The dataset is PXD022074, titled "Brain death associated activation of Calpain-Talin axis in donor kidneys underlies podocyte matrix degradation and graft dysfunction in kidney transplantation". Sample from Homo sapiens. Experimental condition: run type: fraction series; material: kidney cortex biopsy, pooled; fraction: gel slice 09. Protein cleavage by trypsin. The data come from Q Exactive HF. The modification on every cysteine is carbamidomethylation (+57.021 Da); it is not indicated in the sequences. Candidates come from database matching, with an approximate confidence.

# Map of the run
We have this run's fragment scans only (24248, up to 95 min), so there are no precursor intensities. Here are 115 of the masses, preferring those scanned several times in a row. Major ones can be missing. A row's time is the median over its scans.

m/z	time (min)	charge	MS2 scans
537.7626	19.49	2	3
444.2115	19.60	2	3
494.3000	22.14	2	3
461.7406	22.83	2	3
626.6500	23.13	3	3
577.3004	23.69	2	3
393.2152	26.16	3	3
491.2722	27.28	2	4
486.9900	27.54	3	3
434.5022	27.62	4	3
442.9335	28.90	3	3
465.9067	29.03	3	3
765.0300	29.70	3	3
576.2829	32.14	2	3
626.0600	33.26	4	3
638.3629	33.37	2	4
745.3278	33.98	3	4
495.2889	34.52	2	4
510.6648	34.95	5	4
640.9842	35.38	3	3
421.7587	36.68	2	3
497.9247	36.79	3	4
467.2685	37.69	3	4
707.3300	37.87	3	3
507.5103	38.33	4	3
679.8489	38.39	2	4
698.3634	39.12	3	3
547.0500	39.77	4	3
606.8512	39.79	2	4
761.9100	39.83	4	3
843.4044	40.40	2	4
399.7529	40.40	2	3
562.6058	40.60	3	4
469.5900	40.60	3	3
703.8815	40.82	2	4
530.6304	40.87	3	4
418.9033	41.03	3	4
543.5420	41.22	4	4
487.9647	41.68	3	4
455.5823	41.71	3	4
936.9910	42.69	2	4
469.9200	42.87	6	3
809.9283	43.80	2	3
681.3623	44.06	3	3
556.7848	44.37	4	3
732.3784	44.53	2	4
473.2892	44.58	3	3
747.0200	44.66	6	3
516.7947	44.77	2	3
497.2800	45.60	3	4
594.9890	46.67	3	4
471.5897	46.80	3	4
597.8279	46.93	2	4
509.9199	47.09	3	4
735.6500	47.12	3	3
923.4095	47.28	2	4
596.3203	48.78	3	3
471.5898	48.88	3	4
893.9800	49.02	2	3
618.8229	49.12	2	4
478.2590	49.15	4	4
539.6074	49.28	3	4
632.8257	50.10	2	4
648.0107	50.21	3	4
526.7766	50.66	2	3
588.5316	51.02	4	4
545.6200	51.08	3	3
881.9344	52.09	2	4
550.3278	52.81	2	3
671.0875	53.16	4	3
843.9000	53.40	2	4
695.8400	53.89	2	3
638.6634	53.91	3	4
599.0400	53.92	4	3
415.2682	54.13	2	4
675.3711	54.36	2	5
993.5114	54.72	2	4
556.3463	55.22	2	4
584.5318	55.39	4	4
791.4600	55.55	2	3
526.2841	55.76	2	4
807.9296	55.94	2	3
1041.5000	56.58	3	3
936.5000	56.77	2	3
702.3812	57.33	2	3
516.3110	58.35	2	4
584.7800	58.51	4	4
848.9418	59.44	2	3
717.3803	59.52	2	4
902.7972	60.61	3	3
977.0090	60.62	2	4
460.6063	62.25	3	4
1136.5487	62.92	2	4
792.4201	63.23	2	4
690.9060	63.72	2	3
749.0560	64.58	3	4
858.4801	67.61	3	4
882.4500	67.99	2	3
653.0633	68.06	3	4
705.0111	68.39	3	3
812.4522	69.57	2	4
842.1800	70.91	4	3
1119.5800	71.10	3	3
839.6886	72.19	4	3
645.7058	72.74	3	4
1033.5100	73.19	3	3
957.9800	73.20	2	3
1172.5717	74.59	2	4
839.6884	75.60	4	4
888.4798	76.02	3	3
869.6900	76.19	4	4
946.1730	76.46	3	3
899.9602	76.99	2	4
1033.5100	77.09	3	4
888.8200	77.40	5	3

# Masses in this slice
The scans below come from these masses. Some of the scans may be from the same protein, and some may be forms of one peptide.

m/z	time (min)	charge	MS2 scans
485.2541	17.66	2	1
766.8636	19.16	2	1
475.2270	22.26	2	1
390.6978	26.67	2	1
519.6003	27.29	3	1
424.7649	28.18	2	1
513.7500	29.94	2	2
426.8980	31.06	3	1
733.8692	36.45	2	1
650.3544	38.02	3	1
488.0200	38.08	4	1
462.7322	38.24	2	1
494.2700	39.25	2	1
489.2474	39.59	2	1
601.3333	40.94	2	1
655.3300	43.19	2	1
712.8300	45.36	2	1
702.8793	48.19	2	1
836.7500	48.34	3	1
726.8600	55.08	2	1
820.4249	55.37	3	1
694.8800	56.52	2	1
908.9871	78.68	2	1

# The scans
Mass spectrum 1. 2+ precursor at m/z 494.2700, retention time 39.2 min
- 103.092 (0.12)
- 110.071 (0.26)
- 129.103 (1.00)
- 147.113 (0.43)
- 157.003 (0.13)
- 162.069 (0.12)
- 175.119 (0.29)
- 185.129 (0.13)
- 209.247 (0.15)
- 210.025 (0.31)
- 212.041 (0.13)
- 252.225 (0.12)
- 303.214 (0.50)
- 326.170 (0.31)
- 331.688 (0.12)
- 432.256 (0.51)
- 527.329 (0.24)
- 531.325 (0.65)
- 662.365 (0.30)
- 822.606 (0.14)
Fragment matches:
| m/z | ion |
|---|---|
| 175.119 | y1 |
| 303.214 | y2 |
| 432.256 | y3 |
| 531.325 | y4 |
| 662.365 | y5 |
| 331.688 | y5^2 |
| 326.170 | b3 |
Best candidate: (-17.03)-QLTMVEKR
Probability: 0.99

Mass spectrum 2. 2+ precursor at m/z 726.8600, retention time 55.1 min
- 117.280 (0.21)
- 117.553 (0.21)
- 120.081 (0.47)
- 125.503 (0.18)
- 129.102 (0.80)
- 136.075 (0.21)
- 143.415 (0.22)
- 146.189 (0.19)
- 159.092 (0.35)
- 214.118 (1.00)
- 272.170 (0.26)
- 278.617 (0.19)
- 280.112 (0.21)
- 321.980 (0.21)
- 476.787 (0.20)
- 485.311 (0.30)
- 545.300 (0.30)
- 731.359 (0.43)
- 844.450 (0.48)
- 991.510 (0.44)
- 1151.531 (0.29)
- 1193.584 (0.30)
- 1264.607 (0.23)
Fragment matches:
| m/z | ion |
|---|---|
| 272.170 | y2 |
| 545.300 | y5 |
| 731.359 | y7 |
| 844.450 | y8 |
| 991.510 | y9 |
| 1151.531 | y10 |
| 1264.607 | y11 |
| 120.081 | immonium F |
Best candidate: STLCFLADSVSPR
Probability: 0.99

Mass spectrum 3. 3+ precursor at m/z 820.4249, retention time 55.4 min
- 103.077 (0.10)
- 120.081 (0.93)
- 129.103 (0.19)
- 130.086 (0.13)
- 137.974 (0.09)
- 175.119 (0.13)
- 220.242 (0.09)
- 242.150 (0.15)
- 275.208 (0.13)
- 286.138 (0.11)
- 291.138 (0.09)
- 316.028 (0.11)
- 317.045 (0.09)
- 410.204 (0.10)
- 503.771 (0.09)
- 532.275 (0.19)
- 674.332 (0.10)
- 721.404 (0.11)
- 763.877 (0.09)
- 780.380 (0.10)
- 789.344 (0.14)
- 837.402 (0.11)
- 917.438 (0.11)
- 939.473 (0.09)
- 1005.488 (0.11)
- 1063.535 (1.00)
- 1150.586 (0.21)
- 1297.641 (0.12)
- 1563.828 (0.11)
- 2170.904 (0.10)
Fragment matches:
| m/z | ion |
|---|---|
| 275.208 | y2 |
| 780.380 | y6 |
| 1063.535 | y9 |
| 532.275 | y9^2 |
| 721.404 | b6 |
| 503.771 | b9^2 |
| 1150.586 | b11 |
| 1297.641 | b12 |
| 129.103 | y1-18 |
| 130.086 | y1-17 |
| 242.150 | internal LQ |
| 286.138 | internal GLD |
| 120.081 | immonium F |
Best candidate: HTLQLQGLDSGFVPSVQDFDKK
Probability: 0.90

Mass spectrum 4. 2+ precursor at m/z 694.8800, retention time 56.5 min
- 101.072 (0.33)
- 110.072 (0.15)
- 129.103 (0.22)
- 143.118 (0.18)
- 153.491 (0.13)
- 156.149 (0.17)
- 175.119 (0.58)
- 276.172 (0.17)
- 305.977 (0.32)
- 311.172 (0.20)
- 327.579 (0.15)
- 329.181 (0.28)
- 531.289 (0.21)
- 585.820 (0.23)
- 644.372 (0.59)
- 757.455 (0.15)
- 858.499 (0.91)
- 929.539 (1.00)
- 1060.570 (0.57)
Fragment matches:
| m/z | ion |
|---|---|
| 175.119 | y1 |
| 531.289 | y4 |
| 644.372 | y5 |
| 757.455 | y6 |
| 858.499 | y7 |
| 929.539 | y8 |
| 1060.570 | y9 |
| 329.181 | b3 |
| 585.820 | y10-18^2 |
| 311.172 | b3-18 |
| 101.072 | immonium Q |
Best candidate: LSQMATILNLER
Probability: 0.99

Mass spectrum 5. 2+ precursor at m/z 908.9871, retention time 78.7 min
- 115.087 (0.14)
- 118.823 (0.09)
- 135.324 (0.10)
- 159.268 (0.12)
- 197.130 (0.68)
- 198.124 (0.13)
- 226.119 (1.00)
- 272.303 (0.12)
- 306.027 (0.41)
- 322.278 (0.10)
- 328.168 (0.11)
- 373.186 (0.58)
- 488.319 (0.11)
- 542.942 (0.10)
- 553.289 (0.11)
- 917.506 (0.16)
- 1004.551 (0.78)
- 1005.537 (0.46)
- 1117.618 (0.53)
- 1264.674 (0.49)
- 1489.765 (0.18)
Fragment matches:
| m/z | ion |
|---|---|
| 488.319 | y4 |
| 917.506 | y8 |
| 1004.551 | y9 |
| 1117.618 | y10 |
| 1264.674 | y11 |
| 197.130 | b2 |
| 328.168 | b3 |
| 553.289 | b5 |
| 198.124 | internal PQ-28 |
| 226.119 | internal PQ |
| 373.186 | internal PQF |
Best candidate: (+26.02)-LGMPQFLSTEAQSLLR
Probability: 0.35
Alternative assignments: anything else (prob. 0.65)

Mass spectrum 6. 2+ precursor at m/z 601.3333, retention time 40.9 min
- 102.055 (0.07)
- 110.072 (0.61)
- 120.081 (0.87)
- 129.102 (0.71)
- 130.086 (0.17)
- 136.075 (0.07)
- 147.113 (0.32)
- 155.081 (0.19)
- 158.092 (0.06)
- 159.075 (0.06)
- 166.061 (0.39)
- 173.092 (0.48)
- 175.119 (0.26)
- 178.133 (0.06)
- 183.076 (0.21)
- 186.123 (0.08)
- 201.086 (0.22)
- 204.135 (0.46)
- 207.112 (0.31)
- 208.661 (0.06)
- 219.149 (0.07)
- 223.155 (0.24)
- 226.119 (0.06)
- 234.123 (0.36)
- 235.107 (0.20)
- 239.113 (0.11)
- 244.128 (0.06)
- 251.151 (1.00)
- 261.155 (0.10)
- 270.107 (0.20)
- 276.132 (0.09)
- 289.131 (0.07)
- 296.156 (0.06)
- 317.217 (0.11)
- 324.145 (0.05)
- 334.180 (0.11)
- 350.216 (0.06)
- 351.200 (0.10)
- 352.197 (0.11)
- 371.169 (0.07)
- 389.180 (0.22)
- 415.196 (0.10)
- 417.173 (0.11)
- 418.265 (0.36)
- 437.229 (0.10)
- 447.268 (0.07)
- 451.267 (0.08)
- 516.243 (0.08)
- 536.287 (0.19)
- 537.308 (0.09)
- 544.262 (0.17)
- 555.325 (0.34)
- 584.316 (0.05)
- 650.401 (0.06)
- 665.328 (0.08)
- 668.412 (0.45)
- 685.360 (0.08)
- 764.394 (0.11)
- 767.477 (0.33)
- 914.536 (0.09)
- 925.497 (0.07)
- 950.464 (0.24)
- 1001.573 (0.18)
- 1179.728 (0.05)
Fragment matches:
| m/z | ion |
|---|---|
| 147.113 | y1 |
| 204.135 | y2 |
| 317.217 | y3 |
| 418.265 | y4 |
| 555.325 | y5 |
| 668.412 | y6 |
| 767.477 | y7 |
| 914.536 | y8 |
| 1001.573 | y9 |
| 201.086 | b2 |
| 129.102 | y1-18 |
| 130.086 | y1-17 |
| 186.123 | y2-18 |
| 537.308 | y5-18 |
| 650.401 | y6-18 |
| 183.076 | b2-18 |
| 270.107 | b3-18 |
| 417.173 | b4-18 |
| 516.243 | b5-18 |
| 102.055 | a1 |
| 173.092 | a2 |
| 159.075 | internal AS |
| 207.112 | internal SF-28 |
| 223.155 | internal LH-28 |
| 235.107 | internal SF |
| 239.113 | internal HT |
| 251.151 | internal LH |
| 350.216 | internal VLH |
| 352.197 | internal LHT |
| 451.267 | internal VLHT |
| 110.072 | immonium H |
| 120.081 | immonium F |
Best candidate: EASFVLHTIGK
Probability: 0.99

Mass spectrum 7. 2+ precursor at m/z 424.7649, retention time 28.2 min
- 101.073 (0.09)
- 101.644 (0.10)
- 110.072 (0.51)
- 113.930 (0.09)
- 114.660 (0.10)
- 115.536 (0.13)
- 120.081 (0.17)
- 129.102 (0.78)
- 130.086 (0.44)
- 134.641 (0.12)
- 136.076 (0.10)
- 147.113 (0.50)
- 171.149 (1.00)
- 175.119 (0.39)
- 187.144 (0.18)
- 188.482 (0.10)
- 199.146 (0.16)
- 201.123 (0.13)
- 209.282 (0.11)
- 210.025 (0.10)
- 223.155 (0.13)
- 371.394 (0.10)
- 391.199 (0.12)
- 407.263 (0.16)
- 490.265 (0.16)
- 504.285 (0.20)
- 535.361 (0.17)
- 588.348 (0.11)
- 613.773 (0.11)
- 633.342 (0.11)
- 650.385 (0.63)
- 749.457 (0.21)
Fragment matches:
| m/z | ion |
|---|---|
| 147.113 | y1 |
| 407.263 | y3 |
| 535.361 | y4 |
| 650.385 | y5 |
| 749.457 | y6 |
| 199.146 | b2 |
| 129.102 | y1-18 |
| 130.086 | y1-17 |
| 171.149 | a2 |
| 391.199 | internal DKF |
| 490.265 | internal VDKF |
| 504.285 | internal DKFI |
| 120.081 | immonium F |
Best candidate: VVDKFIK
Probability: 0.99

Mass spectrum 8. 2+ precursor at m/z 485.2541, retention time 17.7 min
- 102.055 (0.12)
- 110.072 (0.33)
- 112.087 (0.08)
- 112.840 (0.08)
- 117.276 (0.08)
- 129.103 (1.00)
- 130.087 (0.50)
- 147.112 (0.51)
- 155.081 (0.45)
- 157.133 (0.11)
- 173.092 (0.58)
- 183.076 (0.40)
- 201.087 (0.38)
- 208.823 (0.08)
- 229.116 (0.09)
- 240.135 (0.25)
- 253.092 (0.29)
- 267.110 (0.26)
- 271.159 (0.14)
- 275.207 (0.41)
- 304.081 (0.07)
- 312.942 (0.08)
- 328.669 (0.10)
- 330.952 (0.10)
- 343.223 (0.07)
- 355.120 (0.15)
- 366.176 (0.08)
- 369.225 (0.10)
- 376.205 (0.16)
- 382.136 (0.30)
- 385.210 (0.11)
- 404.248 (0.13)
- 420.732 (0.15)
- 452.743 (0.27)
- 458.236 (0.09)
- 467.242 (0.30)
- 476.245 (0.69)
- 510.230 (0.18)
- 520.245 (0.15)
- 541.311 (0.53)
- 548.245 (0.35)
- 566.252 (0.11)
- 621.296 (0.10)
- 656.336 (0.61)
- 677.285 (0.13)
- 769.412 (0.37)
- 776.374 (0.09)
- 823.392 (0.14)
Fragment matches:
| m/z | ion |
|---|---|
| 147.112 | y1 |
| 275.207 | y2 |
| 404.248 | y3 |
| 541.311 | y4 |
| 271.159 | y4^2 |
| 656.336 | y5 |
| 328.669 | y5^2 |
| 769.412 | y6 |
| 385.210 | y6^2 |
| 420.732 | y7^2 |
| 201.087 | b2 |
| 566.252 | b5 |
| 823.392 | b7 |
| 129.103 | y1-18 |
| 130.087 | y1-17 |
| 376.205 | y6-18^2 |
| 183.076 | b2-18 |
| 548.245 | b5-18 |
| 677.285 | b6-18 |
| 102.055 | a1 |
| 173.092 | a2 |
| 476.245 | prec-18^2 |
| 229.116 | internal ID |
| 253.092 | internal DH |
| 267.110 | internal HE |
| 366.176 | internal IDH |
| 382.136 | internal DHE |
| 510.230 | internal DHEK |
| 110.072 | immonium H |
Best candidate: EAIDHEKK
Probability: 0.99

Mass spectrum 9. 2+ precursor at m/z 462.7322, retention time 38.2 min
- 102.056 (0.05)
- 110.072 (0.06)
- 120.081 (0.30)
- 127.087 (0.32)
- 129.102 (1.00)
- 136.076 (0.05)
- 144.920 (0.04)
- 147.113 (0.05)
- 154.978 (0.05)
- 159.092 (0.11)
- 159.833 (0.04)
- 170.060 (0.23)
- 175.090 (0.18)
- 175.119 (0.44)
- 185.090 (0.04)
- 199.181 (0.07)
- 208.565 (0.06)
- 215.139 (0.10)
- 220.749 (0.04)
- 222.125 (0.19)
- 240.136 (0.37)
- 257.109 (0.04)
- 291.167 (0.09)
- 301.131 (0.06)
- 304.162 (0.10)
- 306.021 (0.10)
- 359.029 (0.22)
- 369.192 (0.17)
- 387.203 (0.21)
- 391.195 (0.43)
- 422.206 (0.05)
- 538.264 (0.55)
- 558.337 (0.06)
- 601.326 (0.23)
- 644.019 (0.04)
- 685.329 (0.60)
Fragment matches:
| m/z | ion |
|---|---|
| 175.119 | y1 |
| 304.162 | y2 |
| 391.195 | y3 |
| 538.264 | y4 |
| 685.329 | y5 |
| 240.136 | b2 |
| 387.203 | b3 |
| 222.125 | b2-18 |
| 369.192 | b3-18 |
| 102.056 | immonium E |
| 120.081 | immonium F |
Best candidate: (-17.03)-QKFFSER
Probability: 0.99

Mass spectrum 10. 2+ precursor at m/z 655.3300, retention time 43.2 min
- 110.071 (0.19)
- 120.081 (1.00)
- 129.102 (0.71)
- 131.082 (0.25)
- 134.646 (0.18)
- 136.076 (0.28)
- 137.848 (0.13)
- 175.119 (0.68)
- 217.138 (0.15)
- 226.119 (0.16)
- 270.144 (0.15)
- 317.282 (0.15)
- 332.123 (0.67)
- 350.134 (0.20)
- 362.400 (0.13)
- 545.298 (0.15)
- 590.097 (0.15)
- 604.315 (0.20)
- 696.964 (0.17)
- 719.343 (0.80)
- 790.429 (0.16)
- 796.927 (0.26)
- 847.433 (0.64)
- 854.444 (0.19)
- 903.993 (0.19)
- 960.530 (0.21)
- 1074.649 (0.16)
Fragment matches:
| m/z | ion |
|---|---|
| 175.119 | y1 |
| 604.315 | y5 |
| 719.343 | y6 |
| 847.433 | y7 |
| 960.530 | y8 |
| 350.134 | b3 |
| 545.298 | y9-18^2 |
| 332.123 | b3-18 |
| 226.119 | internal QP |
| 120.081 | immonium F |
Best candidate: DSFLKDGQPFR
Probability: 0.99

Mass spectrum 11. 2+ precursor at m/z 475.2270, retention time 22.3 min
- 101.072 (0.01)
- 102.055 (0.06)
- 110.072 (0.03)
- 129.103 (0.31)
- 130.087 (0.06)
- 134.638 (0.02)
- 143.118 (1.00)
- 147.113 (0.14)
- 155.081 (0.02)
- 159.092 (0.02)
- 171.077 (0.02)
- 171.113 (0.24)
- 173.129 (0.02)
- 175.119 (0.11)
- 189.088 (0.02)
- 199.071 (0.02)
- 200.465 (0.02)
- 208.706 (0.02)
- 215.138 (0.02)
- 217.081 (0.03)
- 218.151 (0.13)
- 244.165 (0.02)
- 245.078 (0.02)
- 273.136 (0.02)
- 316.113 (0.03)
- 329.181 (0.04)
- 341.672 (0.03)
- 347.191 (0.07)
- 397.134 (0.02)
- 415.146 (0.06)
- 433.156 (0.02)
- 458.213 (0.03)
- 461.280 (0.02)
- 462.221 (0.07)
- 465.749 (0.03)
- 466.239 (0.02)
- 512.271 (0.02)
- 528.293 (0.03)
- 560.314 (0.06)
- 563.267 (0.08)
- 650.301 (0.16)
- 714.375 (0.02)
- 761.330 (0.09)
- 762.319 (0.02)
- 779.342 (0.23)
Fragment matches:
| m/z | ion |
|---|---|
| 147.113 | y1 |
| 218.151 | y2 |
| 347.191 | y3 |
| 462.221 | y4 |
| 563.267 | y5 |
| 650.301 | y6 |
| 779.342 | y7 |
| 171.113 | b2 |
| 129.103 | y1-18 |
| 130.087 | y1-17 |
| 329.181 | y3-18 |
| 273.136 | y5-18^2 |
| 761.330 | y7-18 |
| 762.319 | y7-17 |
| 143.118 | a2 |
| 171.077 | internal ST-18 |
| 189.088 | internal ST |
| 199.071 | internal ES-18 |
| 217.081 | internal ES |
| 245.078 | internal DE |
| 316.113 | internal DEA |
| 433.156 | internal ESTD |
| 102.055 | immonium E |
Best candidate: GIESTDEAK
Probability: 0.99

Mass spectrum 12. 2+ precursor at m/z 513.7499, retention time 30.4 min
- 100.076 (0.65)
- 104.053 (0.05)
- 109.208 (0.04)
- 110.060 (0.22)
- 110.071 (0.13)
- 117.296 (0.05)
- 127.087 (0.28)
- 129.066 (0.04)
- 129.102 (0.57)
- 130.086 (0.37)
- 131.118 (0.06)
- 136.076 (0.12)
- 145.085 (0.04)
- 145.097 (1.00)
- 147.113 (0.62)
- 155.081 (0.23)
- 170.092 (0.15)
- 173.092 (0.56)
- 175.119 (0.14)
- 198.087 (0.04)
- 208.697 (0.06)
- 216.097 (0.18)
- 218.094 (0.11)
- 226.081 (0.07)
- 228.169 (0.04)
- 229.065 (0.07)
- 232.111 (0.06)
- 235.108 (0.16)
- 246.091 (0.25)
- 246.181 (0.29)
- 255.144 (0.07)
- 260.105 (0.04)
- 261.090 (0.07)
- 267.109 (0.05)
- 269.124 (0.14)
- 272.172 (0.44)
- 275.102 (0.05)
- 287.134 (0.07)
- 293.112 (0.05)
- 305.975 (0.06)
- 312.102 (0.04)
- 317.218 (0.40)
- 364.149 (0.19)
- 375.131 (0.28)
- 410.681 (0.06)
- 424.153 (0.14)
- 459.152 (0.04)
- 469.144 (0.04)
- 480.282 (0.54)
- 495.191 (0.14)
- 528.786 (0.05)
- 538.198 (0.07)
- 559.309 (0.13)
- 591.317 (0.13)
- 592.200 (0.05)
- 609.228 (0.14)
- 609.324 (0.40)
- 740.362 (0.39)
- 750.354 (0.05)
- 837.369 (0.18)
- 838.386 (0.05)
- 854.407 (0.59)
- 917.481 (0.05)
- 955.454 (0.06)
Fragment matches:
| m/z | ion |
|---|---|
| 147.113 | y1 |
| 246.181 | y2 |
| 317.218 | y3 |
| 480.282 | y4 |
| 609.324 | y5 |
| 740.362 | y6 |
| 854.407 | y7 |
| 955.454 | y8 |
| 173.092 | b2 |
| 287.134 | b3 |
| 129.102 | y1-18 |
| 130.086 | y1-17 |
| 228.169 | y2-18 |
| 591.317 | y5-18 |
| 155.081 | b2-18 |
| 269.124 | b3-18 |
| 145.097 | a2 |
| 198.087 | internal TN-18 |
| 216.097 | internal TN |
| 218.094 | internal NM-28 |
| 235.108 | internal YA |
| 246.091 | internal NM |
| 261.090 | internal ME |
| 275.102 | internal EY-18 |
| 293.112 | internal EY |
| 364.149 | internal EYA |
| 375.131 | internal NME |
| 424.153 | internal MEY |
| 495.191 | internal MEYA |
| 538.198 | internal NMEY |
| 104.053 | immonium M |
| 136.076 | immonium Y |
Best candidate: ATNMEYAVK
Probability: 0.99

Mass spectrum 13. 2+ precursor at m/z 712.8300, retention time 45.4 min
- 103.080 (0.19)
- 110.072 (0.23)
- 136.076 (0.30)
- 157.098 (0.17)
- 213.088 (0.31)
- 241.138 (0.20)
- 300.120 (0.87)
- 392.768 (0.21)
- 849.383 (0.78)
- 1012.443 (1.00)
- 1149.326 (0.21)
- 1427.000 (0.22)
Fragment matches:
| m/z | ion |
|---|---|
| 849.383 | y8 |
| 1012.443 | y9 |
| 300.120 | b3 |
| 157.098 | a2 |
| 213.088 | internal PD |
| 136.076 | immonium Y |
Best candidate: SPDIYGCLSGAER
Probability: 0.90

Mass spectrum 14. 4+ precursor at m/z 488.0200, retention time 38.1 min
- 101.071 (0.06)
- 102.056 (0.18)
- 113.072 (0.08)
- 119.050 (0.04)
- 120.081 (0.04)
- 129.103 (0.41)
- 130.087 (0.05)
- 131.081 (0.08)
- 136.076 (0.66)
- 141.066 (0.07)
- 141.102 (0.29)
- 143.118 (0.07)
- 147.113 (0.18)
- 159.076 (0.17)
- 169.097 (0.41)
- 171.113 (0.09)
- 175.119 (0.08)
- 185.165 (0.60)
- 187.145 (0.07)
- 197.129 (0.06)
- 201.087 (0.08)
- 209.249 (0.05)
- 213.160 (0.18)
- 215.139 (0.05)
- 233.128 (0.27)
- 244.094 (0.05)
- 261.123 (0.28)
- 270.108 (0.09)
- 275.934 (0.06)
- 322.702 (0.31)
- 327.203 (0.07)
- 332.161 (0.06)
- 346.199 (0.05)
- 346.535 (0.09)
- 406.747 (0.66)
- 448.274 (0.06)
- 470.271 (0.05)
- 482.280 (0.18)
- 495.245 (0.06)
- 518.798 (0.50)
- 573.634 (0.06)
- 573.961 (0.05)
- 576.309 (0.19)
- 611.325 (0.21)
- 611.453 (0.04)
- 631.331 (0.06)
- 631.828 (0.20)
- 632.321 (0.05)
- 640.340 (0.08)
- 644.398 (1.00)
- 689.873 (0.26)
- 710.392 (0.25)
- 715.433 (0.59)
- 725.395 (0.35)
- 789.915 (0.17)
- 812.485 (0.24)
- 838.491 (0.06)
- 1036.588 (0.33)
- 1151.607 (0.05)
Fragment matches:
| m/z | ion |
|---|---|
| 175.119 | y1 |
| 482.280 | y4 |
| 611.325 | y5 |
| 710.392 | y6 |
| 838.491 | y7 |
| 470.271 | y8^2 |
| 1036.588 | y9 |
| 518.798 | y9^2 |
| 346.199 | y9^3 |
| 1151.607 | y10 |
| 576.309 | y10^2 |
| 640.340 | y11^2 |
| 689.873 | y12^2 |
| 725.395 | y13^2 |
| 789.915 | y14^2 |
| 213.160 | b2 |
| 233.128 | y4-17^2 |
| 631.331 | y11-18^2 |
| 631.828 | y11-17^2 |
| 185.165 | a2 |
| 327.203 | internal PTK |
| 101.071 | immonium Q |
| 102.056 | immonium E |
Best candidate: VLGTEAVQDPTKVEAHVR
Probability: 0.90

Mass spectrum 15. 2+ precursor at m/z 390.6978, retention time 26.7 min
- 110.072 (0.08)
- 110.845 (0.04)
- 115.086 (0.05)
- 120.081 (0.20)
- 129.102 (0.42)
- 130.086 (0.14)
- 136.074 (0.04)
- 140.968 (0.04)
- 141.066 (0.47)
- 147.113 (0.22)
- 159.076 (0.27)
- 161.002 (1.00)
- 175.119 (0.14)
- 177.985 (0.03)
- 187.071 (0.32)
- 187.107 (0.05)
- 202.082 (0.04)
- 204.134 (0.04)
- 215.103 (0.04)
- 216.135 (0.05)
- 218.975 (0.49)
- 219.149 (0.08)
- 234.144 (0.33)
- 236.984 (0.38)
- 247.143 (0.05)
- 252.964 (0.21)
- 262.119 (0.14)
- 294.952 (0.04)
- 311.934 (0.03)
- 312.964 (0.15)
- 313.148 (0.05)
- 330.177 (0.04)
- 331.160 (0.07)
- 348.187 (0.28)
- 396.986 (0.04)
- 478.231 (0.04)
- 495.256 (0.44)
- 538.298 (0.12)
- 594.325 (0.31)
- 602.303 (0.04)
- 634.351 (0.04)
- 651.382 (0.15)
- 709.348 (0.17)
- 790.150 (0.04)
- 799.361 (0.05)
Fragment matches:
| m/z | ion |
|---|---|
| 147.113 | y1 |
| 234.144 | y2 |
| 348.187 | y3 |
| 495.256 | y4 |
| 594.325 | y5 |
| 709.348 | y6 |
| 187.071 | b2 |
| 129.102 | y1-18 |
| 130.086 | y1-17 |
| 216.135 | y2-18 |
| 330.177 | y3-18 |
| 331.160 | y3-17 |
| 478.231 | y4-17 |
| 159.076 | a2 |
| 120.081 | immonium F |
Best candidate: ADVFNSK
Probability: 0.99

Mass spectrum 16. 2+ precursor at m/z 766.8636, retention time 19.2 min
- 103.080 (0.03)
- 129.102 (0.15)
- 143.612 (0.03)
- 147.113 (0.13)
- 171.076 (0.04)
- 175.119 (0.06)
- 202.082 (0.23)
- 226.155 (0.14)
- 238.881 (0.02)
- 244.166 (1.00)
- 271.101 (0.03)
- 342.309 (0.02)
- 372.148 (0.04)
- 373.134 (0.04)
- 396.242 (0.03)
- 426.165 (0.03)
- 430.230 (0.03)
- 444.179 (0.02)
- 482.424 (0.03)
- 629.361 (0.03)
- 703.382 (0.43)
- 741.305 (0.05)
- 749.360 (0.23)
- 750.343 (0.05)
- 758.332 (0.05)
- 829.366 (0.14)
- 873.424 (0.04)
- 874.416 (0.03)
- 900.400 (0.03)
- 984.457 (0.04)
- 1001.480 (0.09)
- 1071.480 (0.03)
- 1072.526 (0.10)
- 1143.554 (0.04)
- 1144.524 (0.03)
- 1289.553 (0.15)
Fragment matches:
| m/z | ion |
|---|---|
| 147.113 | y1 |
| 244.166 | y2 |
| 430.230 | y4 |
| 629.361 | y6 |
| 873.424 | y8 |
| 1001.480 | y9 |
| 1072.526 | y10 |
| 1143.554 | y11 |
| 202.082 | b2 |
| 1289.553 | b13 |
| 129.102 | y1-18 |
| 226.155 | y2-18 |
| 984.457 | y9-17 |
| 271.101 | b3-18 |
| 372.148 | b4-18 |
| 373.134 | b4-17 |
| 444.179 | b5-17 |
Best candidate: SNSTAAQEDAKADPK
Probability: 0.99

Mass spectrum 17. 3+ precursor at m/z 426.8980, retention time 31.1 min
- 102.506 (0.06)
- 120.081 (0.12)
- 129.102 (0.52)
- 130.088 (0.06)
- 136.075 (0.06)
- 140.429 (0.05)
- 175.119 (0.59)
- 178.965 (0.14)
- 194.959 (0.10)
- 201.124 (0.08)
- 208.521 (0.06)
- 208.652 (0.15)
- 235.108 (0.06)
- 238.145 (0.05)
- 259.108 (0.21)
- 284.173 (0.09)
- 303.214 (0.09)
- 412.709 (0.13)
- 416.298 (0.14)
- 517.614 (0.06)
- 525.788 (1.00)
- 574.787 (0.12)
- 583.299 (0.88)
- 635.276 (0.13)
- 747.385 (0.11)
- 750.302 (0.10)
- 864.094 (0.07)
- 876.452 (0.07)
Fragment matches:
| m/z | ion |
|---|---|
| 175.119 | y1 |
| 303.214 | y2 |
| 416.298 | y3 |
| 208.652 | y3^2 |
| 525.788 | y8^2 |
| 583.299 | y9^2 |
| 574.787 | y9-17^2 |
| 201.124 | a2 |
| 120.081 | immonium F |
Best candidate: IDFRSEDIKR
Probability: 0.90

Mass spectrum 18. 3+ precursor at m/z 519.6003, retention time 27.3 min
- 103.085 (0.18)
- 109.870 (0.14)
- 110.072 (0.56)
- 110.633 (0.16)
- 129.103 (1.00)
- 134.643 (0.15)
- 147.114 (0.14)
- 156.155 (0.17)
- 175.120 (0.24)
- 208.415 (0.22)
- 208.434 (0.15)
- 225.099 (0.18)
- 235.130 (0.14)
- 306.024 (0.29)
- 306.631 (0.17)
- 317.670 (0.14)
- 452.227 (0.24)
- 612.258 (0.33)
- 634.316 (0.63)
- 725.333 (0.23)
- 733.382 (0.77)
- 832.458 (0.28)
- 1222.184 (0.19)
Fragment matches:
| m/z | ion |
|---|---|
| 175.120 | y1 |
| 634.316 | y5 |
| 733.382 | y6 |
| 832.458 | y7 |
| 225.099 | b2 |
| 452.227 | b4 |
| 612.258 | b5 |
| 306.631 | b5^2 |
| 725.333 | b6 |
| 110.072 | immonium H |
Best candidate: HSVQCLVVDKESR
Probability: 0.99

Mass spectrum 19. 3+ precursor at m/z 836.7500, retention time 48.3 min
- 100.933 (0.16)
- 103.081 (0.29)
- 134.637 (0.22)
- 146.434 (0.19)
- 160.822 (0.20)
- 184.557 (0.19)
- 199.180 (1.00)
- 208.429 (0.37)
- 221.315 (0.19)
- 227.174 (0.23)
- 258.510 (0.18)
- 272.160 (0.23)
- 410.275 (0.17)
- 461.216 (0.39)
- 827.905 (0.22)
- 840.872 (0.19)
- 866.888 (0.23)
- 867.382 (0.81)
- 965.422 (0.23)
Fragment matches:
| m/z | ion |
|---|---|
| 461.216 | y4 |
| 867.382 | y7 |
| 866.888 | y15^2 |
| 227.174 | b2 |
| 199.180 | a2 |
| 272.160 | internal ITG |
Best candidate: LITGIIYPQNKDGEPEYNPCGK at M+2
Probability: 0.50
Alternative assignments: LITGIIYPQNKDGEPEYN(+0.98)PCGK at M+1 (prob. 0.10); anything else (prob. 0.40)
Either deamidation, or the instrument picked a heavier isotope.

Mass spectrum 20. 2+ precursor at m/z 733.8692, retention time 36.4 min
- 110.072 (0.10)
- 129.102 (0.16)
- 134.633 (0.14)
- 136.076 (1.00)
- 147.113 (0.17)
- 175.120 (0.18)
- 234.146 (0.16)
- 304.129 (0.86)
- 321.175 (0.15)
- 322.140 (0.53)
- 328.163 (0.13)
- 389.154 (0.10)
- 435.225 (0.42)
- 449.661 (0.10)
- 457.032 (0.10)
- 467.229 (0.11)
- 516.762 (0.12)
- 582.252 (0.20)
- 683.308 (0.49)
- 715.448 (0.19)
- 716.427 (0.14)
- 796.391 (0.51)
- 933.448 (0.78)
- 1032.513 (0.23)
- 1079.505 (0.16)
Fragment matches:
| m/z | ion |
|---|---|
| 147.113 | y1 |
| 234.146 | y2 |
| 321.175 | y3 |
| 582.252 | y5 |
| 683.308 | y6 |
| 796.391 | y7 |
| 933.448 | y8 |
| 467.229 | y8^2 |
| 1032.513 | y9 |
| 516.762 | y9^2 |
| 322.140 | b3 |
| 435.225 | b4 |
| 129.102 | y1-18 |
| 304.129 | b3-18 |
| 110.072 | immonium H |
| 136.076 | immonium Y |
Best candidate: GTYLVHLTCTSSK
Probability: 0.99

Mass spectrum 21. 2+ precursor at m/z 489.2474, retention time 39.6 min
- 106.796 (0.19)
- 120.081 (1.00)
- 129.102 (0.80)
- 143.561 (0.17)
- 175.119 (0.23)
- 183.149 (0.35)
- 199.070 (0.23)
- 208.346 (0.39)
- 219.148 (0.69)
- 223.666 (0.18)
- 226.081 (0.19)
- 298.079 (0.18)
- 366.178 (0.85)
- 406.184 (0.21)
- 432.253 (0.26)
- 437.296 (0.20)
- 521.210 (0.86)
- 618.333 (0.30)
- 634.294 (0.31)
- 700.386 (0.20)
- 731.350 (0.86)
Fragment matches:
| m/z | ion |
|---|---|
| 175.119 | y1 |
| 406.184 | y3 |
| 521.210 | y4 |
| 634.294 | y5 |
| 731.350 | y6 |
| 366.178 | y6^2 |
| 219.148 | a2 |
| 120.081 | immonium F |
Best candidate: FVPLDACR
Probability: 0.99

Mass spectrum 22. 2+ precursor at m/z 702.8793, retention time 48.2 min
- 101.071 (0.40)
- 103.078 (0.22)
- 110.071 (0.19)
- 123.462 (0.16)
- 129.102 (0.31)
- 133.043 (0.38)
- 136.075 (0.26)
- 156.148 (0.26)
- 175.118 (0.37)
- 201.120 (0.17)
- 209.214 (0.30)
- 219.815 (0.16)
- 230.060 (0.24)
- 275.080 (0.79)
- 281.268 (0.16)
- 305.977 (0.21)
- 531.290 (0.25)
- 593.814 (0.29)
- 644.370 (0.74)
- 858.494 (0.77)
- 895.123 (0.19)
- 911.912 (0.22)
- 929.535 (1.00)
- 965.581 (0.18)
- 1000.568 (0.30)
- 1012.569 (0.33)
Against scan 4, the neutral mass is about 16.00 Da heavier. Shared peaks include that scan's y1, y4, y5, y7 and y8.
Fragment matches:
| m/z | ion |
|---|---|
| 175.118 | y1 |
| 531.290 | y4 |
| 644.370 | y5 |
| 858.494 | y7 |
| 929.535 | y8 |
| 201.120 | b2 |
| 1012.569 | y9-64 |
| 593.814 | y10-18^2 |
| 101.071 | immonium Q |
Best candidate: LSQM(+15.99)ATILNLER
Probability: 0.99

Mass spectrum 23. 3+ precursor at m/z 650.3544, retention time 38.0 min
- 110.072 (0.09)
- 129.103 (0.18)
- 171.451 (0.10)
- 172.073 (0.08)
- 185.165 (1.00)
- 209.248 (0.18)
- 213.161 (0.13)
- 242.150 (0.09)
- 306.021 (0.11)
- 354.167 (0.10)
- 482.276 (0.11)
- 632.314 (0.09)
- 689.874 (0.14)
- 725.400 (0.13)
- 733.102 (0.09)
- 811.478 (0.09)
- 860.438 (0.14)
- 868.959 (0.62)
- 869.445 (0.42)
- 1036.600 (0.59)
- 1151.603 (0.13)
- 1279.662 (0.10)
Same neutral mass as scan 14, in a different charge state and at about the same time. Recurring here: scan 14's b2, y4, y9, y10, y12^2 and y13^2.
Fragment matches:
| m/z | ion |
|---|---|
| 482.276 | y4 |
| 1036.600 | y9 |
| 1151.603 | y10 |
| 1279.662 | y11 |
| 689.874 | y12^2 |
| 725.400 | y13^2 |
| 868.959 | y16^2 |
| 213.161 | b2 |
| 860.438 | y16-17^2 |
| 185.165 | a2 |
| 110.072 | immonium H |
Best candidate: VLGTEAVQDPTKVEAHVR
Probability: 0.90

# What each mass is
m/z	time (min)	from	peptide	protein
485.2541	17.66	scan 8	EAIDHEKK	RPS6KA1
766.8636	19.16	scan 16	SNSTAAQEDAKADPK	ZNF185
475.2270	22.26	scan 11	GIESTDEAK	COG4
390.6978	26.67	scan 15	ADVFNSK	CHM (or a close relative)
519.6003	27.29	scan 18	HSVQCLVVDKESR	CHM
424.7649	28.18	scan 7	VVDKFIK	COG4
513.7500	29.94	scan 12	ATNMEYAVK	RPS6KA1
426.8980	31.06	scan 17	IDFRSEDIKR	COG4
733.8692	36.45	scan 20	GTYLVHLTCTSSK	CHM
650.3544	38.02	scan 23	VLGTEAVQDPTKVEAHVR	PRPF3
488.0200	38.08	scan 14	VLGTEAVQDPTKVEAHVR	PRPF3
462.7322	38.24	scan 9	(-17.03)-QKFFSER	RPS6KA1 (or a close relative)
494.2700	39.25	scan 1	(-17.03)-QLTMVEKR	CHM
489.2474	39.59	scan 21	FVPLDACR	STON1
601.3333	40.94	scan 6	EASFVLHTIGK	RPS6KA1
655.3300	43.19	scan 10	DSFLKDGQPFR	GLB1
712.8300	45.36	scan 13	SPDIYGCLSGAER	KLHDC7A
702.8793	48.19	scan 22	LSQM(+15.99)ATILNLER	COG4
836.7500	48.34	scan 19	LITGIIYPQNKDGEPEYNPCGK at M+2 (only a guess)	CAPN7, if the peptide is right
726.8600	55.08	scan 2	STLCFLADSVSPR	KLHDC7A
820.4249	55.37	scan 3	HTLQLQGLDSGFVPSVQDFDKK	OSBPL9
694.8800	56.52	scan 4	LSQMATILNLER	COG4
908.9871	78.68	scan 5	(+26.02)-LGMPQFLSTEAQSLLR (only a guess)	RPS6KA1, if the peptide is right

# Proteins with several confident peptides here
- Scans 1, 15, 18 and 20: 4 peptides of Rab proteins geranylgeranyltransferase component A 1 (CHM, P24386). These scans cover residues 279-293, 402-414 and 502-514 of its 653 residues. 1 of the peptides could also come from a close relative.
- Scans 2 and 13: 2 peptides of Kelch domain-containing protein 7A (KLHDC7A, Q5VTJ3). These scans cover residues 468-480 and 732-744 of its 777 residues.
- Scans 4, 7, 11, 17 and 22: 4 peptides of Conserved oligomeric Golgi complex subunit 4 (COG4, Q9H9E3). These scans cover residues 317-323, 533-541, 730-741 and 773-782 of its 785 residues.
- Scans 6, 8, 9 and 12: 4 peptides of Ribosomal protein S6 kinase alpha-1 (RPS6KA1, Q15418). These scans cover residues 211-218, 439-447 and 504-521 of its 735 residues. 1 of the peptides could also come from a close relative. Scan 5 may belong here too.